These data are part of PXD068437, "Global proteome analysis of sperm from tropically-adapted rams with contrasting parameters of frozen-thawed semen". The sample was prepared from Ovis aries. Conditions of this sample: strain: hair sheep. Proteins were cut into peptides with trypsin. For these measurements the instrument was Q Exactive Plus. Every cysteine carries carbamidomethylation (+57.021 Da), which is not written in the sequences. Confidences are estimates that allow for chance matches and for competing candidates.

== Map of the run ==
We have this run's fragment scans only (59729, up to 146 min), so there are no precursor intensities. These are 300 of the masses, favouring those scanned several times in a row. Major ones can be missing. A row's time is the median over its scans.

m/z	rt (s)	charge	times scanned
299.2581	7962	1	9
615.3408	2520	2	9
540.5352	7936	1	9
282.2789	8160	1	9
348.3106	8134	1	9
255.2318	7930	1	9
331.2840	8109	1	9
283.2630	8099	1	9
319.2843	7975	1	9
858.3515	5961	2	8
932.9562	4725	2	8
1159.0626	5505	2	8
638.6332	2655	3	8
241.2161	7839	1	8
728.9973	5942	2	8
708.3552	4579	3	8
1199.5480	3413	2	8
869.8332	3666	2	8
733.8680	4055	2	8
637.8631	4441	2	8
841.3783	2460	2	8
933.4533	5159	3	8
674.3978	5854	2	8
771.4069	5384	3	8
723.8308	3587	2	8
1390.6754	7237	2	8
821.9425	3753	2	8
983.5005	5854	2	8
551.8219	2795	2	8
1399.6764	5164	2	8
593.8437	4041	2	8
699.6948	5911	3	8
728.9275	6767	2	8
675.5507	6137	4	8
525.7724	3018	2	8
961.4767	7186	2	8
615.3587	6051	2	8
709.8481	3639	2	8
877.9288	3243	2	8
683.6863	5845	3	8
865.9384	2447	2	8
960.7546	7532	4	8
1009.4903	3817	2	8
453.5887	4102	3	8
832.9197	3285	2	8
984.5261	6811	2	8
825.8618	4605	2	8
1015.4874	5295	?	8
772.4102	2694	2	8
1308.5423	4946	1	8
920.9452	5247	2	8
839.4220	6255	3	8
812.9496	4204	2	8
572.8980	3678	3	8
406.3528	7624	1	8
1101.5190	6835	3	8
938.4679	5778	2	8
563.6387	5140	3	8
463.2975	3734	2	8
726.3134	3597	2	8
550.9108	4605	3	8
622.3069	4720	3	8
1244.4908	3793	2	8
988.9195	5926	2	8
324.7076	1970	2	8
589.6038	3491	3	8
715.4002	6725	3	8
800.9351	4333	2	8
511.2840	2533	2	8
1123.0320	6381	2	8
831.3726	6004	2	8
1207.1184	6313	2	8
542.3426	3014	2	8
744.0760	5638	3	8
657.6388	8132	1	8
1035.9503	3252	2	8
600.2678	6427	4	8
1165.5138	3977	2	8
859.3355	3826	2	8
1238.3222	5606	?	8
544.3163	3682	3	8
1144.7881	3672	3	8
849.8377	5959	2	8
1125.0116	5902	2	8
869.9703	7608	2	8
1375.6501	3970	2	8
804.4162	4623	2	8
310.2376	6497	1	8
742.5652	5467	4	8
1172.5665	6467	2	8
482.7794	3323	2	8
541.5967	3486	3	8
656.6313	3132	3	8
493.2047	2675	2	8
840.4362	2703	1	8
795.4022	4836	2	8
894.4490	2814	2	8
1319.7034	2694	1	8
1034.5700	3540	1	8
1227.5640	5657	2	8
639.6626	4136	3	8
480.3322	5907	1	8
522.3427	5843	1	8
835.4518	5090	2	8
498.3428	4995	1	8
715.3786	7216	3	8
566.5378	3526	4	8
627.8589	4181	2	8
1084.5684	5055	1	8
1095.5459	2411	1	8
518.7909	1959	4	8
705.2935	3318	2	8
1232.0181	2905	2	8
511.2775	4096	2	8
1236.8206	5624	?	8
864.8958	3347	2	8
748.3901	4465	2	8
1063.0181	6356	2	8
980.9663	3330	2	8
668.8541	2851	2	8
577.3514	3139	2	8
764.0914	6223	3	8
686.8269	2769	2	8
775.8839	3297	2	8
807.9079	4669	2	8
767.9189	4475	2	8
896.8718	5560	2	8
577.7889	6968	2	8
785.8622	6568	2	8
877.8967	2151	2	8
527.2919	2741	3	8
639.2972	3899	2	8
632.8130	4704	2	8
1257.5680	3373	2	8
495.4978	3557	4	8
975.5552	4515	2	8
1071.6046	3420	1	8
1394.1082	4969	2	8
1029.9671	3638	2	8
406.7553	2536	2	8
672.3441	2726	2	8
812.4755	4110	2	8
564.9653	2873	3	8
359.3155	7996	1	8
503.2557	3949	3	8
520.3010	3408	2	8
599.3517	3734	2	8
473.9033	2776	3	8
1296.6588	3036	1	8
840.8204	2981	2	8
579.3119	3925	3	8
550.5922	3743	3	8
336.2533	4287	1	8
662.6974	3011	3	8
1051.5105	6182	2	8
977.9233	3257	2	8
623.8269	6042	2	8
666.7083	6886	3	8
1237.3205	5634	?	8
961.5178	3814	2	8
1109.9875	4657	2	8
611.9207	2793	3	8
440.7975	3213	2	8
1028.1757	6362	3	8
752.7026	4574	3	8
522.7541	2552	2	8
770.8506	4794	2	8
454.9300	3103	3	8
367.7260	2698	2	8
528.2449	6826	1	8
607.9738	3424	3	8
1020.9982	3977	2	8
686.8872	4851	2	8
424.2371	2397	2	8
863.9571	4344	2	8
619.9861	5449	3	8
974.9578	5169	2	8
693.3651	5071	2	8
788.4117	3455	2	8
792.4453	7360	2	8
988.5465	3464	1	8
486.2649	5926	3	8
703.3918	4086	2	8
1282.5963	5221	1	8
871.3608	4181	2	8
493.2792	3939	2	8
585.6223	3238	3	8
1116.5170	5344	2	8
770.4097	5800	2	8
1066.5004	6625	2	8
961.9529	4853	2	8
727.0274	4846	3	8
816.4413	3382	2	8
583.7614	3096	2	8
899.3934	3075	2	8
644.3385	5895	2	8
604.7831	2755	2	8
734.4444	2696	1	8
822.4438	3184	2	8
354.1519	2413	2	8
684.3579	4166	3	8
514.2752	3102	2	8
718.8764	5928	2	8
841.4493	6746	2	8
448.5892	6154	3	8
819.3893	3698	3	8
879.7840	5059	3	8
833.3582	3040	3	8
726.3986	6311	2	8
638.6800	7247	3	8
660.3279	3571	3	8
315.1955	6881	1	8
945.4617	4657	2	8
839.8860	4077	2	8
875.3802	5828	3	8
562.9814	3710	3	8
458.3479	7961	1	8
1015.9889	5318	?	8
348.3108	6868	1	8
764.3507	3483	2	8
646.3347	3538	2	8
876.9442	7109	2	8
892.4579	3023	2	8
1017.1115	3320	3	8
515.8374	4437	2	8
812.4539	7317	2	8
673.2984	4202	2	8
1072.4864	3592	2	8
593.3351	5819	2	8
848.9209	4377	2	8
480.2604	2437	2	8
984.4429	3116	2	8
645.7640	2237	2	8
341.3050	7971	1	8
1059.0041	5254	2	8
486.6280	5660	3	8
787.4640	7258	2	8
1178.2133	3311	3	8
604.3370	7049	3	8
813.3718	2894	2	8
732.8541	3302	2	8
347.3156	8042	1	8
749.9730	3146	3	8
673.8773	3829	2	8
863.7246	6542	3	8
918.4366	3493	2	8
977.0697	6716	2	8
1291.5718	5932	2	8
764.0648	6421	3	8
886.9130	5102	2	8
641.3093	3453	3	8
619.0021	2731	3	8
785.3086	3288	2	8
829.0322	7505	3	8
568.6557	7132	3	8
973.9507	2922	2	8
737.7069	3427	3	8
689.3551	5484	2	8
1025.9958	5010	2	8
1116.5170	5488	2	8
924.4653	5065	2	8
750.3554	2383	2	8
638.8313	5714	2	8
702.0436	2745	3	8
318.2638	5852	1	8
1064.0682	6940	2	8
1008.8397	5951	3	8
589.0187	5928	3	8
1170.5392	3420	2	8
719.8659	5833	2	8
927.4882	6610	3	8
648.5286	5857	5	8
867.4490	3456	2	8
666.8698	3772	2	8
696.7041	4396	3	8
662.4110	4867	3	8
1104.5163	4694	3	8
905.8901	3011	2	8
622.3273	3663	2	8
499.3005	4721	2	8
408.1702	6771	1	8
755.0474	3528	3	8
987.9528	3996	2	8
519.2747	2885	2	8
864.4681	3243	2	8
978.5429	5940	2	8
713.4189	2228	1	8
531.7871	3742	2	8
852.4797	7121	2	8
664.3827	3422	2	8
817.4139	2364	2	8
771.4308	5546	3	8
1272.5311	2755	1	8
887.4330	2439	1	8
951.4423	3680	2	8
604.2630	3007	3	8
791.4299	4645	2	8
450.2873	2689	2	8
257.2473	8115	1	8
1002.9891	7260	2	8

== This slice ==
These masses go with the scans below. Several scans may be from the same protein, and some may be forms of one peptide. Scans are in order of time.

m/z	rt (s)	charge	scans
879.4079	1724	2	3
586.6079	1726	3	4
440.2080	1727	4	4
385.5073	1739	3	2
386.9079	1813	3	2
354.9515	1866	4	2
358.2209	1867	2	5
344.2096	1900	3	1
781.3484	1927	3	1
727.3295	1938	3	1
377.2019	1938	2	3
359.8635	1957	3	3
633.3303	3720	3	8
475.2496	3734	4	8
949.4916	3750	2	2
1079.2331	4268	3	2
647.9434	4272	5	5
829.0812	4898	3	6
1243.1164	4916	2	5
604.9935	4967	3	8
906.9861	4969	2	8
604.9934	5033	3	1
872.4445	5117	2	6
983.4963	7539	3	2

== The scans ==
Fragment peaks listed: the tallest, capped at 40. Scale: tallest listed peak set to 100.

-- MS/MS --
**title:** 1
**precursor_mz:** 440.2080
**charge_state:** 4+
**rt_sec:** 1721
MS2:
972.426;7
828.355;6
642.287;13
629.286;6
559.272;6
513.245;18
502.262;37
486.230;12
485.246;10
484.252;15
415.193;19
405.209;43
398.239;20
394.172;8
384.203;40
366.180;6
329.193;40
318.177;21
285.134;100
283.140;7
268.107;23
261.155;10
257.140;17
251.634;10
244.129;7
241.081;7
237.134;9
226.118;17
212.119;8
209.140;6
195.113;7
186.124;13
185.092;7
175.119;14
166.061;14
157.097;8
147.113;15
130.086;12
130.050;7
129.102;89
Top candidate: FHVEEEGKGQDPSGNK, very strong, 99%
Source protein: Phosphoglycerate kinase (JEQ12_010433, A0A835ZQ49)
Fragment ions:
147.113,y1
261.155,y2
318.177,y3
405.209,y4
502.262,y5
251.634,y5++
285.134,b2
384.203,b3
513.245,b4
642.287,b5
828.355,b7
129.102,y1-H2O
130.086,y1-NH3
244.129,y2-NH3
484.252,y5-H2O
257.140,a2
157.097,int PS-CO
185.092,int PS
186.124,int GK
209.140,int HV-CO
237.134,int HV
366.180,int HVE

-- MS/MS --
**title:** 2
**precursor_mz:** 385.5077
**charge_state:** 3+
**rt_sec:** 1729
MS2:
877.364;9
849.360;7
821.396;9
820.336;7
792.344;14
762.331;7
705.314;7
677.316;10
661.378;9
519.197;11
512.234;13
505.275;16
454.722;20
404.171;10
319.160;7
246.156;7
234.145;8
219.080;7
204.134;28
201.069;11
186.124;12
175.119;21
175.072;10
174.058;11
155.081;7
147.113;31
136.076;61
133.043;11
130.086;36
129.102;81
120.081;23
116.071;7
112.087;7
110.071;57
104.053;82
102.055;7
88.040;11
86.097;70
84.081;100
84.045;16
Top candidate: MDSCRPGFGK, very strong, 99%
Source protein: Zona pellucida binding protein 2 (ZPBP2, A0AC11BFT2)
Fragment ions:
147.113,y1
204.134,y2
505.275,y5
661.378,y6
821.396,y7
454.722,y8++
512.234,y9++
129.102,y1-H2O
130.086,y1-NH3
186.124,y2-H2O
219.080,a2
404.171,int SCR
519.197,int DSCR
84.081,immonium K-NH3
88.040,immonium D
104.053,immonium M
112.087,immonium R-NH3
120.081,immonium F
133.043,immonium C(cam)

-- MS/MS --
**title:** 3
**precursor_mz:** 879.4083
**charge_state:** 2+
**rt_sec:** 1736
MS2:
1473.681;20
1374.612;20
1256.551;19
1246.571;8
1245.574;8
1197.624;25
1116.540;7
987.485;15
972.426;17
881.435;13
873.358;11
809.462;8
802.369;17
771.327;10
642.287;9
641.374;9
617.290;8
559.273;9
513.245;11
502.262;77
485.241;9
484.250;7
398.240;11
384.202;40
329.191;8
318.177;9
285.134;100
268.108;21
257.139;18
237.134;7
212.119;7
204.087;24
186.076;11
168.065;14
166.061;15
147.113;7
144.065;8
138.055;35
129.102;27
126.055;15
The same neutral mass as scan 1, at another charge and at about the same time. The peaks in common include scan 1's b2, b3, b4, b5, y1, y3 and y5.
Top candidate: FHVEEEGKGQDPSGNK, very strong, 99%
Source protein: Phosphoglycerate kinase (JEQ12_010433, A0A835ZQ49)
Fragment ions:
147.113,y1
318.177,y3
502.262,y5
617.290,y6
802.369,y8
987.485,y10
1245.574,y12
1374.612,y13
1473.681,y14
285.134,b2
384.202,b3
513.245,b4
642.287,b5
771.327,b6
1256.551,b11
129.102,y1-H2O
484.250,y5-H2O
257.139,a2
237.134,int HV
1246.571,y12 M+1

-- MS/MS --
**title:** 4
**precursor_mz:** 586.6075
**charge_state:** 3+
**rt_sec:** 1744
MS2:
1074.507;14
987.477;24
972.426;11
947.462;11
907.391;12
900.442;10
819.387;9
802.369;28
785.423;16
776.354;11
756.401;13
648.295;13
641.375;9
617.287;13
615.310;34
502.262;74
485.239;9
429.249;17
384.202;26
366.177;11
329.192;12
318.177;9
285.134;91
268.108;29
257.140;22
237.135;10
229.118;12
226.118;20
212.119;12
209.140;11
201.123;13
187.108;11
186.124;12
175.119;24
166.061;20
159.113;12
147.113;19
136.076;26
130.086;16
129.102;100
Same neutral mass as scan 3, at another charge and at about the same time. Shared peaks include scan 3's b2, b3, y1, y3, y5, y6, y8 and y10.
Top candidate: FHVEEEGKGQDPSGNK, very strong, 99%
Source protein: Phosphoglycerate kinase (JEQ12_010433, A0A835ZQ49)
Fragment ions:
147.113,y1
318.177,y3
502.262,y5
617.287,y6
802.369,y8
987.477,y10
285.134,b2
384.202,b3
129.102,y1-H2O
130.086,y1-NH3
485.239,y5-NH3
257.140,a2
366.177,int HVE

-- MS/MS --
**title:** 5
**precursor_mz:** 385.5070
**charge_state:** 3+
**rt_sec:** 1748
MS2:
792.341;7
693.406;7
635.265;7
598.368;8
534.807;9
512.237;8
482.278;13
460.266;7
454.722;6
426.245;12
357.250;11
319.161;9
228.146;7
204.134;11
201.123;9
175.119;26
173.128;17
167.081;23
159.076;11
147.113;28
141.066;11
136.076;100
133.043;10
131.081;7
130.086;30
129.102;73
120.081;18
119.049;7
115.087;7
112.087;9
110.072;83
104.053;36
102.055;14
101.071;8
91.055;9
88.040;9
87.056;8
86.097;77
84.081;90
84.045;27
The same precursor as scan 2 and at about the same time. The peaks in common include that scan's y1, y2, y8++ and y9++.
Top candidate: MDSCRPGFGK, strong, 90%
Source protein: Zona pellucida binding protein 2 (ZPBP2, A0AC11BFT2)
Fragment ions:
147.113,y1
204.134,y2
454.722,y8++
512.237,y9++
129.102,y1-H2O
130.086,y1-NH3
84.081,immonium K-NH3
88.040,immonium D
104.053,immonium M
112.087,immonium R-NH3
120.081,immonium F
133.043,immonium C(cam)

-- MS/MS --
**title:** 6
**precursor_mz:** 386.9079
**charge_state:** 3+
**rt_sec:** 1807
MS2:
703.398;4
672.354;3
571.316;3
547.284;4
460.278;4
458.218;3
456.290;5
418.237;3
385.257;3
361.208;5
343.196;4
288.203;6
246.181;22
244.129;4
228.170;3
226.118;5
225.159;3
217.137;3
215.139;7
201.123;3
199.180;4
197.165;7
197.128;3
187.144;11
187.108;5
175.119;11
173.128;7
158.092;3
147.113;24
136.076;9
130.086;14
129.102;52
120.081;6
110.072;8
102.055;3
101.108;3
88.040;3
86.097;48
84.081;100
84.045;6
Top candidate: KLTLDKVDVK, very strong, 99%
Source protein: Phosphoglycerate kinase (JEQ12_010433, A0A835ZQ49)
Fragment ions:
147.113,y1
246.181,y2
361.208,y3
460.278,y4
703.398,y6
129.102,y1-H2O
130.086,y1-NH3
228.170,y2-H2O
343.196,y3-H2O
225.159,b2-NH3
101.108,a1
84.081,immonium K-NH3
86.097,immonium L/I
88.040,immonium D

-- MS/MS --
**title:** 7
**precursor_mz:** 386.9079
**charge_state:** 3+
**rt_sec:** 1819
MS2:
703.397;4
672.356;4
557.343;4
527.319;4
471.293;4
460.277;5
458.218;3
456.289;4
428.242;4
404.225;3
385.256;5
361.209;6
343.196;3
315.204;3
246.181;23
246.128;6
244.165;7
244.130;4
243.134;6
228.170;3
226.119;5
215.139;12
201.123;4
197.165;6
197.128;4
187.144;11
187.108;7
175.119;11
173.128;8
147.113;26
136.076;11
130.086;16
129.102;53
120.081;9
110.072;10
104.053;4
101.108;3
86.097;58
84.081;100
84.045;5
The same precursor as scan 6 and at about the same time. Recurring here: scan 6's y1, y2, y3, y4 and y6.
Top candidate: KLTLDKVDVK, very strong, 99%
Source protein: Phosphoglycerate kinase (JEQ12_010433, A0A835ZQ49)
Fragment ions:
147.113,y1
246.181,y2
361.209,y3
460.277,y4
703.397,y6
129.102,y1-H2O
130.086,y1-NH3
228.170,y2-H2O
343.196,y3-H2O
101.108,a1
84.081,immonium K-NH3
86.097,immonium L/I

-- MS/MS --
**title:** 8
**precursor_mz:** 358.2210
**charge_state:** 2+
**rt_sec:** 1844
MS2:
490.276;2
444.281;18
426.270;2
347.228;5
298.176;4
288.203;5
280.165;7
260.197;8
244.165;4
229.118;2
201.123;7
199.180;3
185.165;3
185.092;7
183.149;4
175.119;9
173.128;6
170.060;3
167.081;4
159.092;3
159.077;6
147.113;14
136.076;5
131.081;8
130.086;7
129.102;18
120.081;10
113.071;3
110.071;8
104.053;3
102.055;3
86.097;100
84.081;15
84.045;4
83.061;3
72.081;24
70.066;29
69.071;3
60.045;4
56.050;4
Top candidate: ASLPSIK, very strong, 98%
Source protein: Phosphoglycerate kinase (JEQ12_010433, A0A835ZQ49)
Fragment ions:
147.113,y1
260.197,y2
347.228,y3
444.281,y4
159.077,b2
129.102,y1-H2O
130.086,y1-NH3
426.270,y4-H2O
131.081,a2
244.165,a3
167.081,int PS-H2O
173.128,int SL-CO
185.092,int PS
201.123,int SL
280.165,int SLP-H2O
298.176,int SLP
60.045,immonium S
70.066,immonium P
84.081,immonium K-NH3
86.097,immonium L/I

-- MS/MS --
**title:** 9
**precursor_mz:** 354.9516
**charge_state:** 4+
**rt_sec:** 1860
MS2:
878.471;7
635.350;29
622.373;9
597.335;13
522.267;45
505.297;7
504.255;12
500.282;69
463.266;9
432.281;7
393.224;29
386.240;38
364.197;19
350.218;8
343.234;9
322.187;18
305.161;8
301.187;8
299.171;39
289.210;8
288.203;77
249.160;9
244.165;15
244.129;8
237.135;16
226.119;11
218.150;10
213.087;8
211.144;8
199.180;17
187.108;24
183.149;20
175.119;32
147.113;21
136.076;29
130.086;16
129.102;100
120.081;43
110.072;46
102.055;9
Top candidate: LKAEPDKIEAFR, very strong, 99%
Source protein: Phosphoglycerate kinase (JEQ12_010433, A0A835ZQ49)
Fragment ions:
175.119,y1
322.187,y2
393.224,y3
522.267,y4
635.350,y5
878.471,y7
305.161,y2-NH3
504.255,y4-H2O
102.055,immonium E
120.081,immonium F

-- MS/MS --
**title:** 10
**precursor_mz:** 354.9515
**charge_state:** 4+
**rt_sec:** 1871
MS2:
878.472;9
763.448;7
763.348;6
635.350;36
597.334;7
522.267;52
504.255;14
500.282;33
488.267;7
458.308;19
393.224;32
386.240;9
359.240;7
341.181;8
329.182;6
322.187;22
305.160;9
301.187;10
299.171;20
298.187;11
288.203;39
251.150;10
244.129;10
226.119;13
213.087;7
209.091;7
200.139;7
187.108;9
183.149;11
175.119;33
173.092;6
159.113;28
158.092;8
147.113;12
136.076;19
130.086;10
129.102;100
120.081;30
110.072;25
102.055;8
The same precursor as scan 9 and at about the same time. Recurring here: scan 9's y1, y2, y3, y4, y5 and y7.
Top candidate: LKAEPDKIEAFR, very strong, 99%
Source protein: Phosphoglycerate kinase (JEQ12_010433, A0A835ZQ49)
Fragment ions:
175.119,y1
322.187,y2
393.224,y3
522.267,y4
635.350,y5
763.448,y6
878.472,y7
488.267,y8++
158.092,y1-NH3
305.160,y2-NH3
504.255,y4-H2O
329.182,int KAE
341.181,int PDK
102.055,immonium E
120.081,immonium F

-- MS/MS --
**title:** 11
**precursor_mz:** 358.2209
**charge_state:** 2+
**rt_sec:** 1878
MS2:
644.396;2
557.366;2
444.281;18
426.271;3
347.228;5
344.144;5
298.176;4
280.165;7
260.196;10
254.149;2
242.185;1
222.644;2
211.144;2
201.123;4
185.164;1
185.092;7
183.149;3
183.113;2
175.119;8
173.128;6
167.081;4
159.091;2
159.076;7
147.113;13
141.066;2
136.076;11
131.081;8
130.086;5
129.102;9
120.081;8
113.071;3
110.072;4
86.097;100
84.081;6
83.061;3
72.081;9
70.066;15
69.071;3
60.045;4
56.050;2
Same precursor as scan 8. The peaks in common include that scan's b2, y1, y2, y3 and y4.
Top candidate: ASLPSIK, very strong, 99%
Source protein: Phosphoglycerate kinase (JEQ12_010433, A0A835ZQ49)
Fragment ions:
147.113,y1
260.196,y2
347.228,y3
444.281,y4
222.644,y4++
557.366,y5
644.396,y6
159.076,b2
129.102,y1-H2O
130.086,y1-NH3
242.185,y2-H2O
426.271,y4-H2O
141.066,b2-H2O
254.149,b3-H2O
131.081,a2
167.081,int PS-H2O
173.128,int SL-CO
183.113,int SL-H2O
183.149,int LP-CO
185.092,int PS
201.123,int SL
211.144,int LP
280.165,int SLP-H2O
298.176,int SLP
60.045,immonium S
70.066,immonium P
84.081,immonium K-NH3
86.097,immonium L/I

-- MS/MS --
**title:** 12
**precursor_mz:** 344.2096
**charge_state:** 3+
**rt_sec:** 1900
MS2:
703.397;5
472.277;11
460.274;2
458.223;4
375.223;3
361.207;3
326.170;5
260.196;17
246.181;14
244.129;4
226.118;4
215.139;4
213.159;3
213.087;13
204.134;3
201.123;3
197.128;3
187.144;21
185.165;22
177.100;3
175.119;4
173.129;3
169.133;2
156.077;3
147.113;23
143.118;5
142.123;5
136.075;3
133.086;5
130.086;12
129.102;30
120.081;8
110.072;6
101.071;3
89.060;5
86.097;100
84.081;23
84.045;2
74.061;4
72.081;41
Relative to scan 6, the neutral mass is about 128.09 Da lighter. Recurring here: scan 6's y1, y2, y3, y4 and y6.
Top candidate: LTLDKVDVK, very strong, 99%
Source protein: Phosphoglycerate kinase (JEQ12_010433, A0A835ZQ49)
Fragment ions:
147.113,y1
74.061,y1++
246.181,y2
361.207,y3
460.274,y4
703.397,y6
215.139,b2
129.102,y1-H2O
130.086,y1-NH3
197.128,b2-H2O
187.144,a2
244.129,int DK
458.223,int DKVD
72.081,immonium V
84.081,immonium K-NH3
86.097,immonium L/I

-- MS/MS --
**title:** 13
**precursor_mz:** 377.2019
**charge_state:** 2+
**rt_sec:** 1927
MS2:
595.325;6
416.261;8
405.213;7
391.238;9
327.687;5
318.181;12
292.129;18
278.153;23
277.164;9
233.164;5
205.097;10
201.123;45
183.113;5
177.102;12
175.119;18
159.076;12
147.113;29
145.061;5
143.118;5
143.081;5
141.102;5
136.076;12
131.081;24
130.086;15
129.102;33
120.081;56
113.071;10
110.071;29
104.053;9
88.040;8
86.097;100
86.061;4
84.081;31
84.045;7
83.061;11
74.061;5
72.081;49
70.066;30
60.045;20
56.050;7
Top candidate: ASGFLMK, very strong, 98%
Source protein: Phosphoglycerate kinase (JEQ12_010433, A0A835ZQ49)
Fragment ions:
147.113,y1
278.153,y2
391.238,y3
595.325,y5
159.076,b2
129.102,y1-H2O
130.086,y1-NH3
131.081,a2
292.129,int SGF
318.181,int GFL
405.213,int SGFL
60.045,immonium S
84.081,immonium K-NH3
86.097,immonium L/I
104.053,immonium M
120.081,immonium F

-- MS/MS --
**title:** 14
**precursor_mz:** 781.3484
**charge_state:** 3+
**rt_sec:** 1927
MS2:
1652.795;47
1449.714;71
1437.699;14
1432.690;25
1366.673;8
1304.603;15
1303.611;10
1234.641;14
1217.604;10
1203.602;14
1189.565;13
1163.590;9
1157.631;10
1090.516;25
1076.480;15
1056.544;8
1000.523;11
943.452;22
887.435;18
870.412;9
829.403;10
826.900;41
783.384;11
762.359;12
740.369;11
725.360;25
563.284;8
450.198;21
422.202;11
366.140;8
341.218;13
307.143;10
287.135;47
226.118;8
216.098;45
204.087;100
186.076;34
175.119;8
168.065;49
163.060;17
Top candidate: SQAYIFNHDLN(+892.32)K, strong, 90%
Source protein: Zona pellucida binding protein 2 (ZPBP2, A0AC11BFT2)
Fragment ions:
740.369,y6
887.435,y7
1000.523,y8
1163.590,y9
216.098,b2
287.135,b3
450.198,b4
563.284,b5
1076.480,b9
1189.565,b10
1303.611,b11
870.412,y7-NH3
1217.604,y10-NH3
943.452,b8-H2O
422.202,a4
168.065,HexNAc-2H2O
186.076,HexNAc-H2O
204.087,HexNAc
366.140,HexHexNAc
725.360,Y0++
826.900,Y1++
1449.714,Y0
1652.795,Y1

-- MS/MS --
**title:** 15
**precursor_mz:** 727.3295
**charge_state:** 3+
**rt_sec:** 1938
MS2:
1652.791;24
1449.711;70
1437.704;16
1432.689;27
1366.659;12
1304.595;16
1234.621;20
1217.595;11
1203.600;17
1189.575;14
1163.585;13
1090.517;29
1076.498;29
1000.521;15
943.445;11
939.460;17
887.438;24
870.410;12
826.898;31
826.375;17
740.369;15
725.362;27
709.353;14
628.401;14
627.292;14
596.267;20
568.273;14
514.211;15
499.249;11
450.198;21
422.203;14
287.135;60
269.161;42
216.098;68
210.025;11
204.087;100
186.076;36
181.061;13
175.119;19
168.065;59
Top candidate: SQAYIFNHDLN(+730.26)K, strong, 90%
Source protein: Zona pellucida binding protein 2 (ZPBP2, A0AC11BFT2)
Fragment ions:
740.369,y6
887.438,y7
1000.521,y8
1163.585,y9
1234.621,y10
216.098,b2
287.135,b3
450.198,b4
1189.575,b10
870.410,y7-NH3
1217.595,y10-NH3
943.445,b8-H2O
422.203,a4
168.065,HexNAc-2H2O
186.076,HexNAc-H2O
204.087,HexNAc
725.362,Y0++
826.898,Y1++
1449.711,Y0
1652.791,Y1

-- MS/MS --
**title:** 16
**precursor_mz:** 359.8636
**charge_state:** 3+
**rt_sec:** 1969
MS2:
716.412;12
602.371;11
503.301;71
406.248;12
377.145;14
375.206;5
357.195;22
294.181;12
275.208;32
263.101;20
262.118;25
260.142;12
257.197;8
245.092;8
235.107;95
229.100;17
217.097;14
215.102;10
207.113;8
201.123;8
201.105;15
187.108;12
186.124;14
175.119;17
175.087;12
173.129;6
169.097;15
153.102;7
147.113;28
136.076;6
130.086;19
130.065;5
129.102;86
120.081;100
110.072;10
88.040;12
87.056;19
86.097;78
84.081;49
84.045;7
Top candidate: VDFNVPMKK, very strong, 99%
Source protein: Phosphoglycerate kinase (JEQ12_010433, A0A835ZQ49)
Fragment ions:
147.113,y1
275.208,y2
406.248,y3
503.301,y4
602.371,y5
716.412,y6
215.102,b2
129.102,y1-H2O
130.086,y1-NH3
257.197,y2-H2O
187.108,a2
357.195,int PMK
377.145,int DFN
84.081,immonium K-NH3
87.056,immonium N
88.040,immonium D
120.081,immonium F

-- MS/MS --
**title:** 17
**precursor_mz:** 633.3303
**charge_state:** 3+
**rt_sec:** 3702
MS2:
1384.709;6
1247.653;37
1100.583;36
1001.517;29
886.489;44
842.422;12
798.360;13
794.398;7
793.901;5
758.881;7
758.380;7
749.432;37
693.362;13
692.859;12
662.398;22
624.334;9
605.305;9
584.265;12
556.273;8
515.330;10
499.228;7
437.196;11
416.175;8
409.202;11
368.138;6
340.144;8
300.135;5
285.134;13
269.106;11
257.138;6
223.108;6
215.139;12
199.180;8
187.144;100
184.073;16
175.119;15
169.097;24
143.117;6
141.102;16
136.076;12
Top candidate: TLPAMHFVDHSFQIVR, very strong, 99%
Source protein: Zona pellucida binding protein 2 (ZPBP2, A0AC11BFT2)
Fragment ions:
175.119,y1
515.330,y4
662.398,y5
749.432,y6
886.489,y7
1001.517,y8
1100.583,y9
1247.653,y10
624.334,y10++
1384.709,y11
692.859,y11++
758.380,y12++
793.901,y13++
842.422,y14++
215.139,b2
187.144,a2
141.102,int PA-CO
169.097,int PA
257.138,int HF-CO
269.106,int MH
285.134,int HF
300.135,int PAM
340.144,int AMH
416.175,int MHF
437.196,int PAMH
499.228,int HFVD
584.265,int PAMHF
693.362,y11++ M+1
758.881,y12++ M+1
794.398,y13++ M+1

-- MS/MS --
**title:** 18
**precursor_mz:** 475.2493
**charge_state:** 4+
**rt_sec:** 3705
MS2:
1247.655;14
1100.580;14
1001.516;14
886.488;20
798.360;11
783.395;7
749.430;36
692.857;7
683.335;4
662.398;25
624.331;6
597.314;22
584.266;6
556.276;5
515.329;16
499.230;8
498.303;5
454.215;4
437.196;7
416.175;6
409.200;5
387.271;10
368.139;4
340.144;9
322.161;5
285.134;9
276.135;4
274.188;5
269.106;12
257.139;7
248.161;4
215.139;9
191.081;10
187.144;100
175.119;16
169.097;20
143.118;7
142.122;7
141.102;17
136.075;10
Same neutral mass as scan 17, in a different charge state and at about the same time. Recurring here: scan 17's y5, y6, y7, y8, y9, y10, y10++ and y11++.
Top candidate: TLPAMHFVDHSFQIVR, very strong, 99%
Source protein: Zona pellucida binding protein 2 (ZPBP2, A0AC11BFT2)
Fragment ions:
175.119,y1
274.188,y2
387.271,y3
515.329,y4
662.398,y5
749.430,y6
886.488,y7
1001.516,y8
1100.580,y9
1247.655,y10
624.331,y10++
692.857,y11++
215.139,b2
498.303,y4-NH3
187.144,a2
141.102,int PA-CO
169.097,int PA
257.139,int HF-CO
269.106,int MH
276.135,int FQ
285.134,int HF
340.144,int AMH
416.175,int MHF
437.196,int PAMH
499.230,int HFVD
584.266,int PAMHF
683.335,int PAMHFV

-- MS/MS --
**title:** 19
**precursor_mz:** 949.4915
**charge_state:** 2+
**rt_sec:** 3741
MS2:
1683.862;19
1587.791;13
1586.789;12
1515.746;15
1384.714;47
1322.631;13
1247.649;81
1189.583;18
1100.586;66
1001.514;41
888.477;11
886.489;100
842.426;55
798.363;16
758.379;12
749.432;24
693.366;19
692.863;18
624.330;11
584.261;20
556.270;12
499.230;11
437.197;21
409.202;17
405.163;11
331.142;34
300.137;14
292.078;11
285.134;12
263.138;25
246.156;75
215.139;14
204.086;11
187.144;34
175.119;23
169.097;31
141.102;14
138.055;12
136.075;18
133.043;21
The same neutral mass as scan 18, in a different charge state. Shared peaks include scan 18's y1, y6, y7, y8, y9, y10, y10++ and y11++.
Top candidate: TLPAMHFVDHSFQIVR, very strong, 99%
Source protein: Zona pellucida binding protein 2 (ZPBP2, A0AC11BFT2)
Fragment ions:
175.119,y1
749.432,y6
886.489,y7
1001.514,y8
1100.586,y9
1247.649,y10
624.330,y10++
1384.714,y11
692.863,y11++
1515.746,y12
758.379,y12++
1586.789,y13
842.426,y14++
215.139,b2
187.144,a2
141.102,int PA-CO
169.097,int PA
285.134,int HF
300.137,int PAM
437.197,int PAMH
499.230,int HFVD
584.261,int PAMHF
693.366,y11++ M+1
1587.791,y13 M+1

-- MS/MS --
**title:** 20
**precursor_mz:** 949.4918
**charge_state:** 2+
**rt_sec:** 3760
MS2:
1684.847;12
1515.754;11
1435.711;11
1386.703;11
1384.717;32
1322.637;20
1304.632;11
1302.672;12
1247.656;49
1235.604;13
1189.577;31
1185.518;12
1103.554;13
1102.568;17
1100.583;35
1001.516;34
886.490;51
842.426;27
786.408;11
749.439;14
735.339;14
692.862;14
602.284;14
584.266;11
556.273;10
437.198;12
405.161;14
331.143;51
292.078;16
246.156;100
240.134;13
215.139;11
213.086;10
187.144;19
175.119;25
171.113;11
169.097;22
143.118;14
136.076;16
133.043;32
The same neutral mass as scan 17, in a different charge state. Shared peaks include that scan's y1, y7, y8, y9, y10, y11, y11++ and y14++.
Top candidate: TLPAMHFVDHSFQIVR, very strong, 99%
Source protein: Zona pellucida binding protein 2 (ZPBP2, A0AC11BFT2)
Fragment ions:
175.119,y1
886.490,y7
1001.516,y8
1100.583,y9
1247.656,y10
1384.717,y11
692.862,y11++
1515.754,y12
842.426,y14++
215.139,b2
187.144,a2
437.198,int PAMH
584.266,int PAMHF

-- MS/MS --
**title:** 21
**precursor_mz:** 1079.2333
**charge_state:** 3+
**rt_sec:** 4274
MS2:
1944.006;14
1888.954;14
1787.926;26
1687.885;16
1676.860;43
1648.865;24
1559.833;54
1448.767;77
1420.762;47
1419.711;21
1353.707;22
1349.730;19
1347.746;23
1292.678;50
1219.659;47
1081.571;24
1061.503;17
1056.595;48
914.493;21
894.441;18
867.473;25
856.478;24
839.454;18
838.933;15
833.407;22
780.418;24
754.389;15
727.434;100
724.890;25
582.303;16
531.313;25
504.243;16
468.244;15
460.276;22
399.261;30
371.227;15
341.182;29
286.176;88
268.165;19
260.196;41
Top candidate: SVVLMSHLGRPDGVPMPDKYSLEPVAAELK, very strong, 99%
Source protein: Phosphoglycerate kinase (JEQ12_010433, A0A835ZQ49)
Fragment ions:
260.196,y2
460.276,y4
531.313,y5
727.434,y7
856.478,y8
1056.595,y10
1219.659,y11
1347.746,y12
1559.833,y14
780.418,y14++
1787.926,y16
1944.006,y18
1353.707,y25++
286.176,b3
399.261,b4
754.389,b7
867.473,b8
1292.678,b12
1448.767,b14
724.890,b14++
1676.860,b16
838.933,b16++
1888.954,b18
371.227,y3-H2O
839.454,y8-NH3
268.165,b3-H2O
1648.865,a16
341.182,int PDK
468.244,int PVAAE
504.243,int PDKY

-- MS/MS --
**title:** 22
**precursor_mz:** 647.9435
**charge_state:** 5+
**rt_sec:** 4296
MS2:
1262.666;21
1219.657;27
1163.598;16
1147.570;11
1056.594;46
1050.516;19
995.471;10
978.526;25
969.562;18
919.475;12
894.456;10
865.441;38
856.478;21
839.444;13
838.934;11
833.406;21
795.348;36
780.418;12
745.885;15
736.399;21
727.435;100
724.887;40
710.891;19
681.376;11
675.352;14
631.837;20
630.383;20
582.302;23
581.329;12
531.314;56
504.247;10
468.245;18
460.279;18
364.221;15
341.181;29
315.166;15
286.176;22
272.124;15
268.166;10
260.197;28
Same neutral mass as scan 21, in a different charge state and at about the same time. Recurring here: scan 21's y2, y4, y5, y7, y8, y10, y11 and y14++.
Top candidate: SVVLMSHLGRPDGVPMPDKYSLEPVAAELK, strong, 90%
Source protein: Phosphoglycerate kinase (JEQ12_010433, A0A835ZQ49)
Fragment ions:
260.197,y2
460.279,y4
531.314,y5
630.383,y6
727.435,y7
364.221,y7++
856.478,y8
969.562,y9
1056.594,y10
1219.657,y11
780.418,y14++
286.176,b3
675.352,b13++
724.887,b14++
838.934,b16++
839.444,y8-NH3
268.166,b3-H2O
272.124,int DGV
341.181,int PDK
468.245,int PVAAE
504.247,int PDKY
581.329,int PVAAEL
Probable second peptide in the scan: SNLLESVEVFR, charge 2, m/z 646.85; its peaks: b3 315.166, y6 736.399, y7 865.441, y8 978.526

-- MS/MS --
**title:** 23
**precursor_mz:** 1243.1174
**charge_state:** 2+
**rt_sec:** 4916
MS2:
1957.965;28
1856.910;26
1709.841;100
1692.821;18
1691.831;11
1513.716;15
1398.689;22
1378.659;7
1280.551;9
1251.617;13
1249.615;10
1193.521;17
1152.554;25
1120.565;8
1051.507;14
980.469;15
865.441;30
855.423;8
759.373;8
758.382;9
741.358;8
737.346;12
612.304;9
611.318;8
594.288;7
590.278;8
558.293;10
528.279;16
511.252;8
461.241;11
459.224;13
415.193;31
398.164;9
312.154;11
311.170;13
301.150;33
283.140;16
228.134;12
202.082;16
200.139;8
Top candidate: NSVNITFPVDFVTADKFEENAK, very strong, 99%
Source protein: Phosphoglycerate kinase (JEQ12_010433, A0A835ZQ49)
Fragment ions:
590.278,y5
737.346,y6
865.441,y7
980.469,y8
1051.507,y9
1152.554,y10
1251.617,y11
1398.689,y12
1513.716,y13
1709.841,y15
855.423,y15++
1856.910,y16
1957.965,y17
202.082,b2
301.150,b3
415.193,b4
528.279,b5
200.139,y2-H2O
1691.831,y15-H2O
1692.821,y15-NH3
283.140,b3-H2O
398.164,b4-NH3
511.252,b5-NH3
611.318,b6-H2O
612.304,b6-NH3
758.382,b7-H2O
759.373,b7-NH3
228.134,int NI
312.154,int PVD
459.224,int FPVD
461.241,int VDFV
558.293,int PVDFV

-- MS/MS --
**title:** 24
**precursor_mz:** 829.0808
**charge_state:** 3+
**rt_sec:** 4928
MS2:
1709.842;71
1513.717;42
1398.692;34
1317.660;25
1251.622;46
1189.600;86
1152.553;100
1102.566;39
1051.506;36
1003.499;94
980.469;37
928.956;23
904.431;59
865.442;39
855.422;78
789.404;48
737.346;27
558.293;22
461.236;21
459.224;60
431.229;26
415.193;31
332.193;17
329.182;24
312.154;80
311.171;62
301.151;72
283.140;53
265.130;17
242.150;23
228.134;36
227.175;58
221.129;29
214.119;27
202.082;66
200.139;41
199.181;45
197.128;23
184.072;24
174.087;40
The same neutral mass as scan 23, in a different charge state and at about the same time. Recurring here: that scan's y8, y9, y10, y11, y12, y13, y15 and y15++.
Top candidate: NSVNITFPVDFVTADKFEENAK, very strong, 99%
Source protein: Phosphoglycerate kinase (JEQ12_010433, A0A835ZQ49)
Fragment ions:
332.193,y3
461.236,y4
737.346,y6
865.442,y7
980.469,y8
1051.506,y9
1152.553,y10
1251.622,y11
1398.692,y12
1513.717,y13
1709.842,y15
855.422,y15++
928.956,y16++
202.082,b2
301.151,b3
415.193,b4
200.139,y2-H2O
184.072,b2-H2O
283.140,b3-H2O
174.087,a2
197.128,int PV
214.119,int VN
228.134,int NI
311.171,int NIT-H2O
312.154,int PVD
329.182,int NIT
459.224,int FPVD
558.293,int PVDFV

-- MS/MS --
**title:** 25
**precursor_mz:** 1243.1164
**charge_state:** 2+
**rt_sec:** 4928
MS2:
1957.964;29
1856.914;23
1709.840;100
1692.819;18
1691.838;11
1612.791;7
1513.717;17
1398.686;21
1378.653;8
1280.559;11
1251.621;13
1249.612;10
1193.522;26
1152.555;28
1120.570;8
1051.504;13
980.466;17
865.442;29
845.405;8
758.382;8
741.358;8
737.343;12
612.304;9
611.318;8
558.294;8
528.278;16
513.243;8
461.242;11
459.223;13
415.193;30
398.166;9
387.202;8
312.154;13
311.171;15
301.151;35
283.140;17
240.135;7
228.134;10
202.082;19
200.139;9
Same precursor as scan 23 and at about the same time. The peaks in common include scan 23's y9, y10, y11, y12, y13, y15, y16 and y17.
Top candidate: NSVNITFPVDFVTADKFEENAK, very strong, 99%
Source protein: Phosphoglycerate kinase (JEQ12_010433, A0A835ZQ49)
Fragment ions:
737.343,y6
865.442,y7
980.466,y8
1051.504,y9
1152.555,y10
1251.621,y11
1398.686,y12
1513.717,y13
1612.791,y14
1709.840,y15
1856.914,y16
1957.964,y17
202.082,b2
301.151,b3
415.193,b4
528.278,b5
200.139,y2-H2O
1691.838,y15-H2O
1692.819,y15-NH3
283.140,b3-H2O
398.166,b4-NH3
611.318,b6-H2O
612.304,b6-NH3
758.382,b7-H2O
228.134,int NI
312.154,int PVD
459.223,int FPVD
461.242,int VDFV
558.294,int PVDFV

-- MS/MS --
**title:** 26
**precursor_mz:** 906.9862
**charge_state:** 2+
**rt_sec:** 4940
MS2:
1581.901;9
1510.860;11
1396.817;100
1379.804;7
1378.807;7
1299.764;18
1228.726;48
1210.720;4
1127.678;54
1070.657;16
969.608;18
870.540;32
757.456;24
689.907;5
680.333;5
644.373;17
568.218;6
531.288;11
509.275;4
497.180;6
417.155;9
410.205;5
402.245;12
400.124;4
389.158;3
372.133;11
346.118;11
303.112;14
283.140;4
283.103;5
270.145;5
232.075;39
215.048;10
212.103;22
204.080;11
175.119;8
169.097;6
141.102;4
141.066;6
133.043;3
Top candidate: ACANPATGTVILLENLR, very strong, 99%
Source protein: Phosphoglycerate kinase (JEQ12_010433, A0A835ZQ49)
Fragment ions:
175.119,y1
402.245,y3
531.288,y4
644.373,y5
757.456,y6
870.540,y7
969.608,y8
1070.657,y9
1127.678,y10
1228.726,y11
1299.764,y12
1396.817,y13
1510.860,y14
1581.901,y15
232.075,b2
303.112,b3
417.155,b4
1210.720,y11-H2O
1378.807,y13-H2O
689.907,y13-H2O++
400.124,b4-NH3
497.180,b5-NH3
568.218,b6-NH3
204.080,a2
389.158,a4
141.102,int PA-CO
169.097,int PA
212.103,int NP
270.145,int PAT
283.140,int ANP
346.118,int CAN
133.043,immonium C(cam)
1379.804,y13-H2O M+1

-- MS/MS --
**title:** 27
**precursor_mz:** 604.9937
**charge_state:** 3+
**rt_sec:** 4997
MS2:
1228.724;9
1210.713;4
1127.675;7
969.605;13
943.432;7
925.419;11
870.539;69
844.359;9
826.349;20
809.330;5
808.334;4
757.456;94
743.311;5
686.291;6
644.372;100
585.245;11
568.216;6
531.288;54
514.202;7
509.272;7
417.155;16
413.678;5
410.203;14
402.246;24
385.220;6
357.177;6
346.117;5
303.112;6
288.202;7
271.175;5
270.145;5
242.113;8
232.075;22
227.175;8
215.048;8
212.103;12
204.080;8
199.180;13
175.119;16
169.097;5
The same neutral mass as scan 26, at another charge. Shared peaks include scan 26's y3, y4, y5, y6, y7, y8, y10 and y11.
Top candidate: ACANPATGTVILLENLR, very strong, 99%
Source protein: Phosphoglycerate kinase (JEQ12_010433, A0A835ZQ49)
Fragment ions:
175.119,y1
288.202,y2
402.246,y3
531.288,y4
644.372,y5
757.456,y6
870.539,y7
969.605,y8
1127.675,y10
1228.724,y11
232.075,b2
303.112,b3
417.155,b4
514.202,b5
585.245,b6
686.291,b7
743.311,b8
844.359,b9
943.432,b10
271.175,y2-NH3
385.220,y3-NH3
1210.713,y11-H2O
568.216,b6-NH3
826.349,b9-H2O
925.419,b10-H2O
204.080,a2
169.097,int PA
199.180,int IL-CO
212.103,int NP
227.175,int IL
270.145,int PAT
346.117,int CAN
357.177,int LEN

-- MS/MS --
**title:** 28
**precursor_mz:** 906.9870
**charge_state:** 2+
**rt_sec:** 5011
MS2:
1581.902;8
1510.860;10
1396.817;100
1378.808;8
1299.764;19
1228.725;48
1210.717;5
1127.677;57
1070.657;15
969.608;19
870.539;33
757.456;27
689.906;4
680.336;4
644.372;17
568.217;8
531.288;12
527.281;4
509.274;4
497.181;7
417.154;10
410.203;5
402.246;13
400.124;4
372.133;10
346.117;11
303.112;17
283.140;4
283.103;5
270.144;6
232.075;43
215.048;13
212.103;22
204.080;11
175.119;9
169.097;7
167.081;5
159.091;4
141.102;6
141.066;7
Same neutral mass as scan 27, at another charge and at about the same time. Recurring here: scan 27's y3, y4, y5, y6, y7, y8, y10 and y11.
Top candidate: ACANPATGTVILLENLR, very strong, 99%
Source protein: Phosphoglycerate kinase (JEQ12_010433, A0A835ZQ49)
Fragment ions:
175.119,y1
402.246,y3
531.288,y4
644.372,y5
757.456,y6
870.539,y7
969.608,y8
1070.657,y9
1127.677,y10
1228.725,y11
1299.764,y12
1396.817,y13
1510.860,y14
1581.902,y15
232.075,b2
303.112,b3
417.154,b4
1210.717,y11-H2O
1378.808,y13-H2O
689.906,y13-H2O++
400.124,b4-NH3
497.181,b5-NH3
568.217,b6-NH3
204.080,a2
141.102,int PA-CO
169.097,int PA
212.103,int NP
270.144,int PAT
283.140,int ANP
346.117,int CAN
527.281,int PATGTV

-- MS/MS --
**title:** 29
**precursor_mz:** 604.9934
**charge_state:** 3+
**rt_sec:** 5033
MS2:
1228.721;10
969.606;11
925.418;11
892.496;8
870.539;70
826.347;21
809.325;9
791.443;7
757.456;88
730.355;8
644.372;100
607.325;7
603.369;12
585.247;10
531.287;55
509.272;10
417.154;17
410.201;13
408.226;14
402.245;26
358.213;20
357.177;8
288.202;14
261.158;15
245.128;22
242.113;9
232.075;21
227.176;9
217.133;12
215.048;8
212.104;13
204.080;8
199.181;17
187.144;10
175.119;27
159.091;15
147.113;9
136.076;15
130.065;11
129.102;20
Same neutral mass as scan 26, in a different charge state, but 2 min later. Shared peaks include scan 26's y1, y3, y4, y5, y6, y7, y8 and y11.
Top candidate: ACANPATGTVILLENLR, very strong, 99%
Source protein: Phosphoglycerate kinase (JEQ12_010433, A0A835ZQ49)
Fragment ions:
175.119,y1
288.202,y2
402.245,y3
531.287,y4
644.372,y5
757.456,y6
870.539,y7
969.606,y8
1228.721,y11
791.443,y15++
232.075,b2
417.154,b4
585.247,b6
826.347,b9-H2O
925.418,b10-H2O
204.080,a2
199.181,int IL-CO
212.104,int NP
227.176,int IL
357.177,int LEN

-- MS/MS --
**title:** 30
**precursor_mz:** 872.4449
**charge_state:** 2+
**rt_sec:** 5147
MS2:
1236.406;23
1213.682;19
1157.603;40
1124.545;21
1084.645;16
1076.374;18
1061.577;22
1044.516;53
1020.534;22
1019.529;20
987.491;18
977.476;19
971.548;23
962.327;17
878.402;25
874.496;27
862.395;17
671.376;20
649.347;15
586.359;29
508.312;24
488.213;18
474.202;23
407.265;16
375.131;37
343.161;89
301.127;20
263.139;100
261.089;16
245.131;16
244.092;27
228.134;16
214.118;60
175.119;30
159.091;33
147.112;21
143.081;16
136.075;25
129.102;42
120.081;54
Top candidate: VNEMIIGGGMAYTFLK, very strong, 98%
Source protein: Phosphoglycerate kinase (JEQ12_010433, A0A835ZQ49)
Fragment ions:
147.112,y1
407.265,y3
508.312,y4
671.376,y5
987.491,y9
1044.516,y10
1157.603,y11
214.118,b2
343.161,b3
474.202,b4
129.102,y1-H2O
228.134,int IGG
375.131,int NEM
488.213,int NEMI
120.081,immonium F
136.075,immonium Y

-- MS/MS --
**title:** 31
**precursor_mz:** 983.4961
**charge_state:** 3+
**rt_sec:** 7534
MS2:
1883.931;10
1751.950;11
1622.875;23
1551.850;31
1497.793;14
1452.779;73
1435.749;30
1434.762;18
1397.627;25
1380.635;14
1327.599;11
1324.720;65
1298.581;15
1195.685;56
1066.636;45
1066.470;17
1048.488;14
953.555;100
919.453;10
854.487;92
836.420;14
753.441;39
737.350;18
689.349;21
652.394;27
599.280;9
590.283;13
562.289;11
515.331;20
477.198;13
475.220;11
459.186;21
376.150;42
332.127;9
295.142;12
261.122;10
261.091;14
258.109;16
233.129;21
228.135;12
Top candidate: VPYDTLFTEMEAVQEEIVTTHNILR, very strong, 99%
Source protein: Phosphoglycerate kinase (JEQ12_010433, A0A835ZQ49)
Fragment ions:
515.331,y4
652.394,y5
753.441,y6
854.487,y7
953.555,y8
1066.636,y9
1195.685,y10
1324.720,y11
1452.779,y12
1551.850,y13
1622.875,y14
1751.950,y15
475.220,b4
689.349,b6
836.420,b7
1397.627,b12
1434.762,y12-H2O
1435.749,y12-NH3
919.453,b8-H2O
1048.488,b9-H2O
228.135,int VQ
233.129,int PY-CO
258.109,int QE
261.091,int EM
261.122,int PY
332.127,int MEA
376.150,int PYD
477.198,int PYDT
590.283,int PYDTL
737.350,int PYDTLF

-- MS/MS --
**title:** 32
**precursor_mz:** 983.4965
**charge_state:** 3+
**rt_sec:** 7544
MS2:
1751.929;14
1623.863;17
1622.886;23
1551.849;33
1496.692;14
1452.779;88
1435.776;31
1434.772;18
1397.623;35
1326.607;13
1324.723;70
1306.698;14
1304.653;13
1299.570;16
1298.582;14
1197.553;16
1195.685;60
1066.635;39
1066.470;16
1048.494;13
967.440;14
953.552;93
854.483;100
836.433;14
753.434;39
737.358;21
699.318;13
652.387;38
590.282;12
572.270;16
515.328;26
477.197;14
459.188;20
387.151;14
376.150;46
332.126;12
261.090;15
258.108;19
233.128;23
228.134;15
Same precursor as scan 31 and at about the same time. Recurring here: scan 31's y8, y9, y10, y11, y12, y13, y14 and y15.
Top candidate: VPYDTLFTEMEAVQEEIVTTHNILR, very strong, 99%
Source protein: Phosphoglycerate kinase (JEQ12_010433, A0A835ZQ49)
Fragment ions:
515.328,y4
652.387,y5
753.434,y6
854.483,y7
953.552,y8
1066.635,y9
1195.685,y10
1324.723,y11
1452.779,y12
1551.849,y13
1622.886,y14
1751.929,y15
1197.553,b10
1326.607,b11
1397.623,b12
1496.692,b13
1306.698,y11-H2O
1434.772,y12-H2O
1048.494,b9-H2O
228.134,int VQ
258.108,int QE
261.090,int EM
332.126,int MEA
376.150,int PYD
387.151,int QEE
477.197,int PYDT
590.282,int PYDTL

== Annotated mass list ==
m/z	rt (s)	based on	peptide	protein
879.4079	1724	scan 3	FHVEEEGKGQDPSGNK	Phosphoglycerate kinase (A0A835ZQ49)
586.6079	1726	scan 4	FHVEEEGKGQDPSGNK	Phosphoglycerate kinase (A0A835ZQ49)
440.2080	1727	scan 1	FHVEEEGKGQDPSGNK	Phosphoglycerate kinase (A0A835ZQ49)
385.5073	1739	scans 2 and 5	MDSCRPGFGK	ZPBP2
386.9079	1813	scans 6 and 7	KLTLDKVDVK	Phosphoglycerate kinase (A0A835ZQ49)
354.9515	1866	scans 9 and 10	LKAEPDKIEAFR	Phosphoglycerate kinase (A0A835ZQ49)
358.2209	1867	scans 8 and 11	ASLPSIK	Phosphoglycerate kinase (A0A835ZQ49)
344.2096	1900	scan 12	LTLDKVDVK	Phosphoglycerate kinase (A0A835ZQ49)
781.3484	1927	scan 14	SQAYIFNHDLN(+892.32)K	ZPBP2
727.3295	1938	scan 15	SQAYIFNHDLN(+730.26)K	ZPBP2
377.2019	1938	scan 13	ASGFLMK	Phosphoglycerate kinase (A0A835ZQ49)
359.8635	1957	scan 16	VDFNVPMKK	Phosphoglycerate kinase (A0A835ZQ49)
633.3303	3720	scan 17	TLPAMHFVDHSFQIVR	ZPBP2
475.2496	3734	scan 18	TLPAMHFVDHSFQIVR	ZPBP2
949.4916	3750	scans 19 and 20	TLPAMHFVDHSFQIVR	ZPBP2
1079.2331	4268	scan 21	SVVLMSHLGRPDGVPMPDKYSLEPVAAELK	Phosphoglycerate kinase (A0A835ZQ49)
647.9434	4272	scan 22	SVVLMSHLGRPDGVPMPDKYSLEPVAAELK	Phosphoglycerate kinase (A0A835ZQ49)
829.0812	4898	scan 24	NSVNITFPVDFVTADKFEENAK	Phosphoglycerate kinase (A0A835ZQ49)
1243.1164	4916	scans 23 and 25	NSVNITFPVDFVTADKFEENAK	Phosphoglycerate kinase (A0A835ZQ49)
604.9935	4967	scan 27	ACANPATGTVILLENLR	Phosphoglycerate kinase (A0A835ZQ49)
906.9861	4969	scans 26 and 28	ACANPATGTVILLENLR	Phosphoglycerate kinase (A0A835ZQ49)
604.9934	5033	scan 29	ACANPATGTVILLENLR	Phosphoglycerate kinase (A0A835ZQ49)
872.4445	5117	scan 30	VNEMIIGGGMAYTFLK	Phosphoglycerate kinase (A0A835ZQ49)
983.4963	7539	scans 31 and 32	VPYDTLFTEMEAVQEEIVTTHNILR	Phosphoglycerate kinase (A0A835ZQ49)

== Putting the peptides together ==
- Scans 1, 3, 4, 6, 7, 8, 9, 10, 11, 12, 13, 16, 21, 22, 23, 24, 25, 26, 27, 28, 29, 30, 31 and 32: 12 peptides of Phosphoglycerate kinase (JEQ12_010433, A0A835ZQ49). These scans cover residues 104-128, 323-332, 340-348, 359-365, 374-403, 424-468, 502-508, 548-563 and 593-614 of its 1250 residues.
- Scans 2, 5, 14, 15, 17, 18, 19 and 20: 3 peptides of Zona pellucida binding protein 2 (ZPBP2, A0AC11BFT2). These scans cover residues 246-283 of its 326 residues.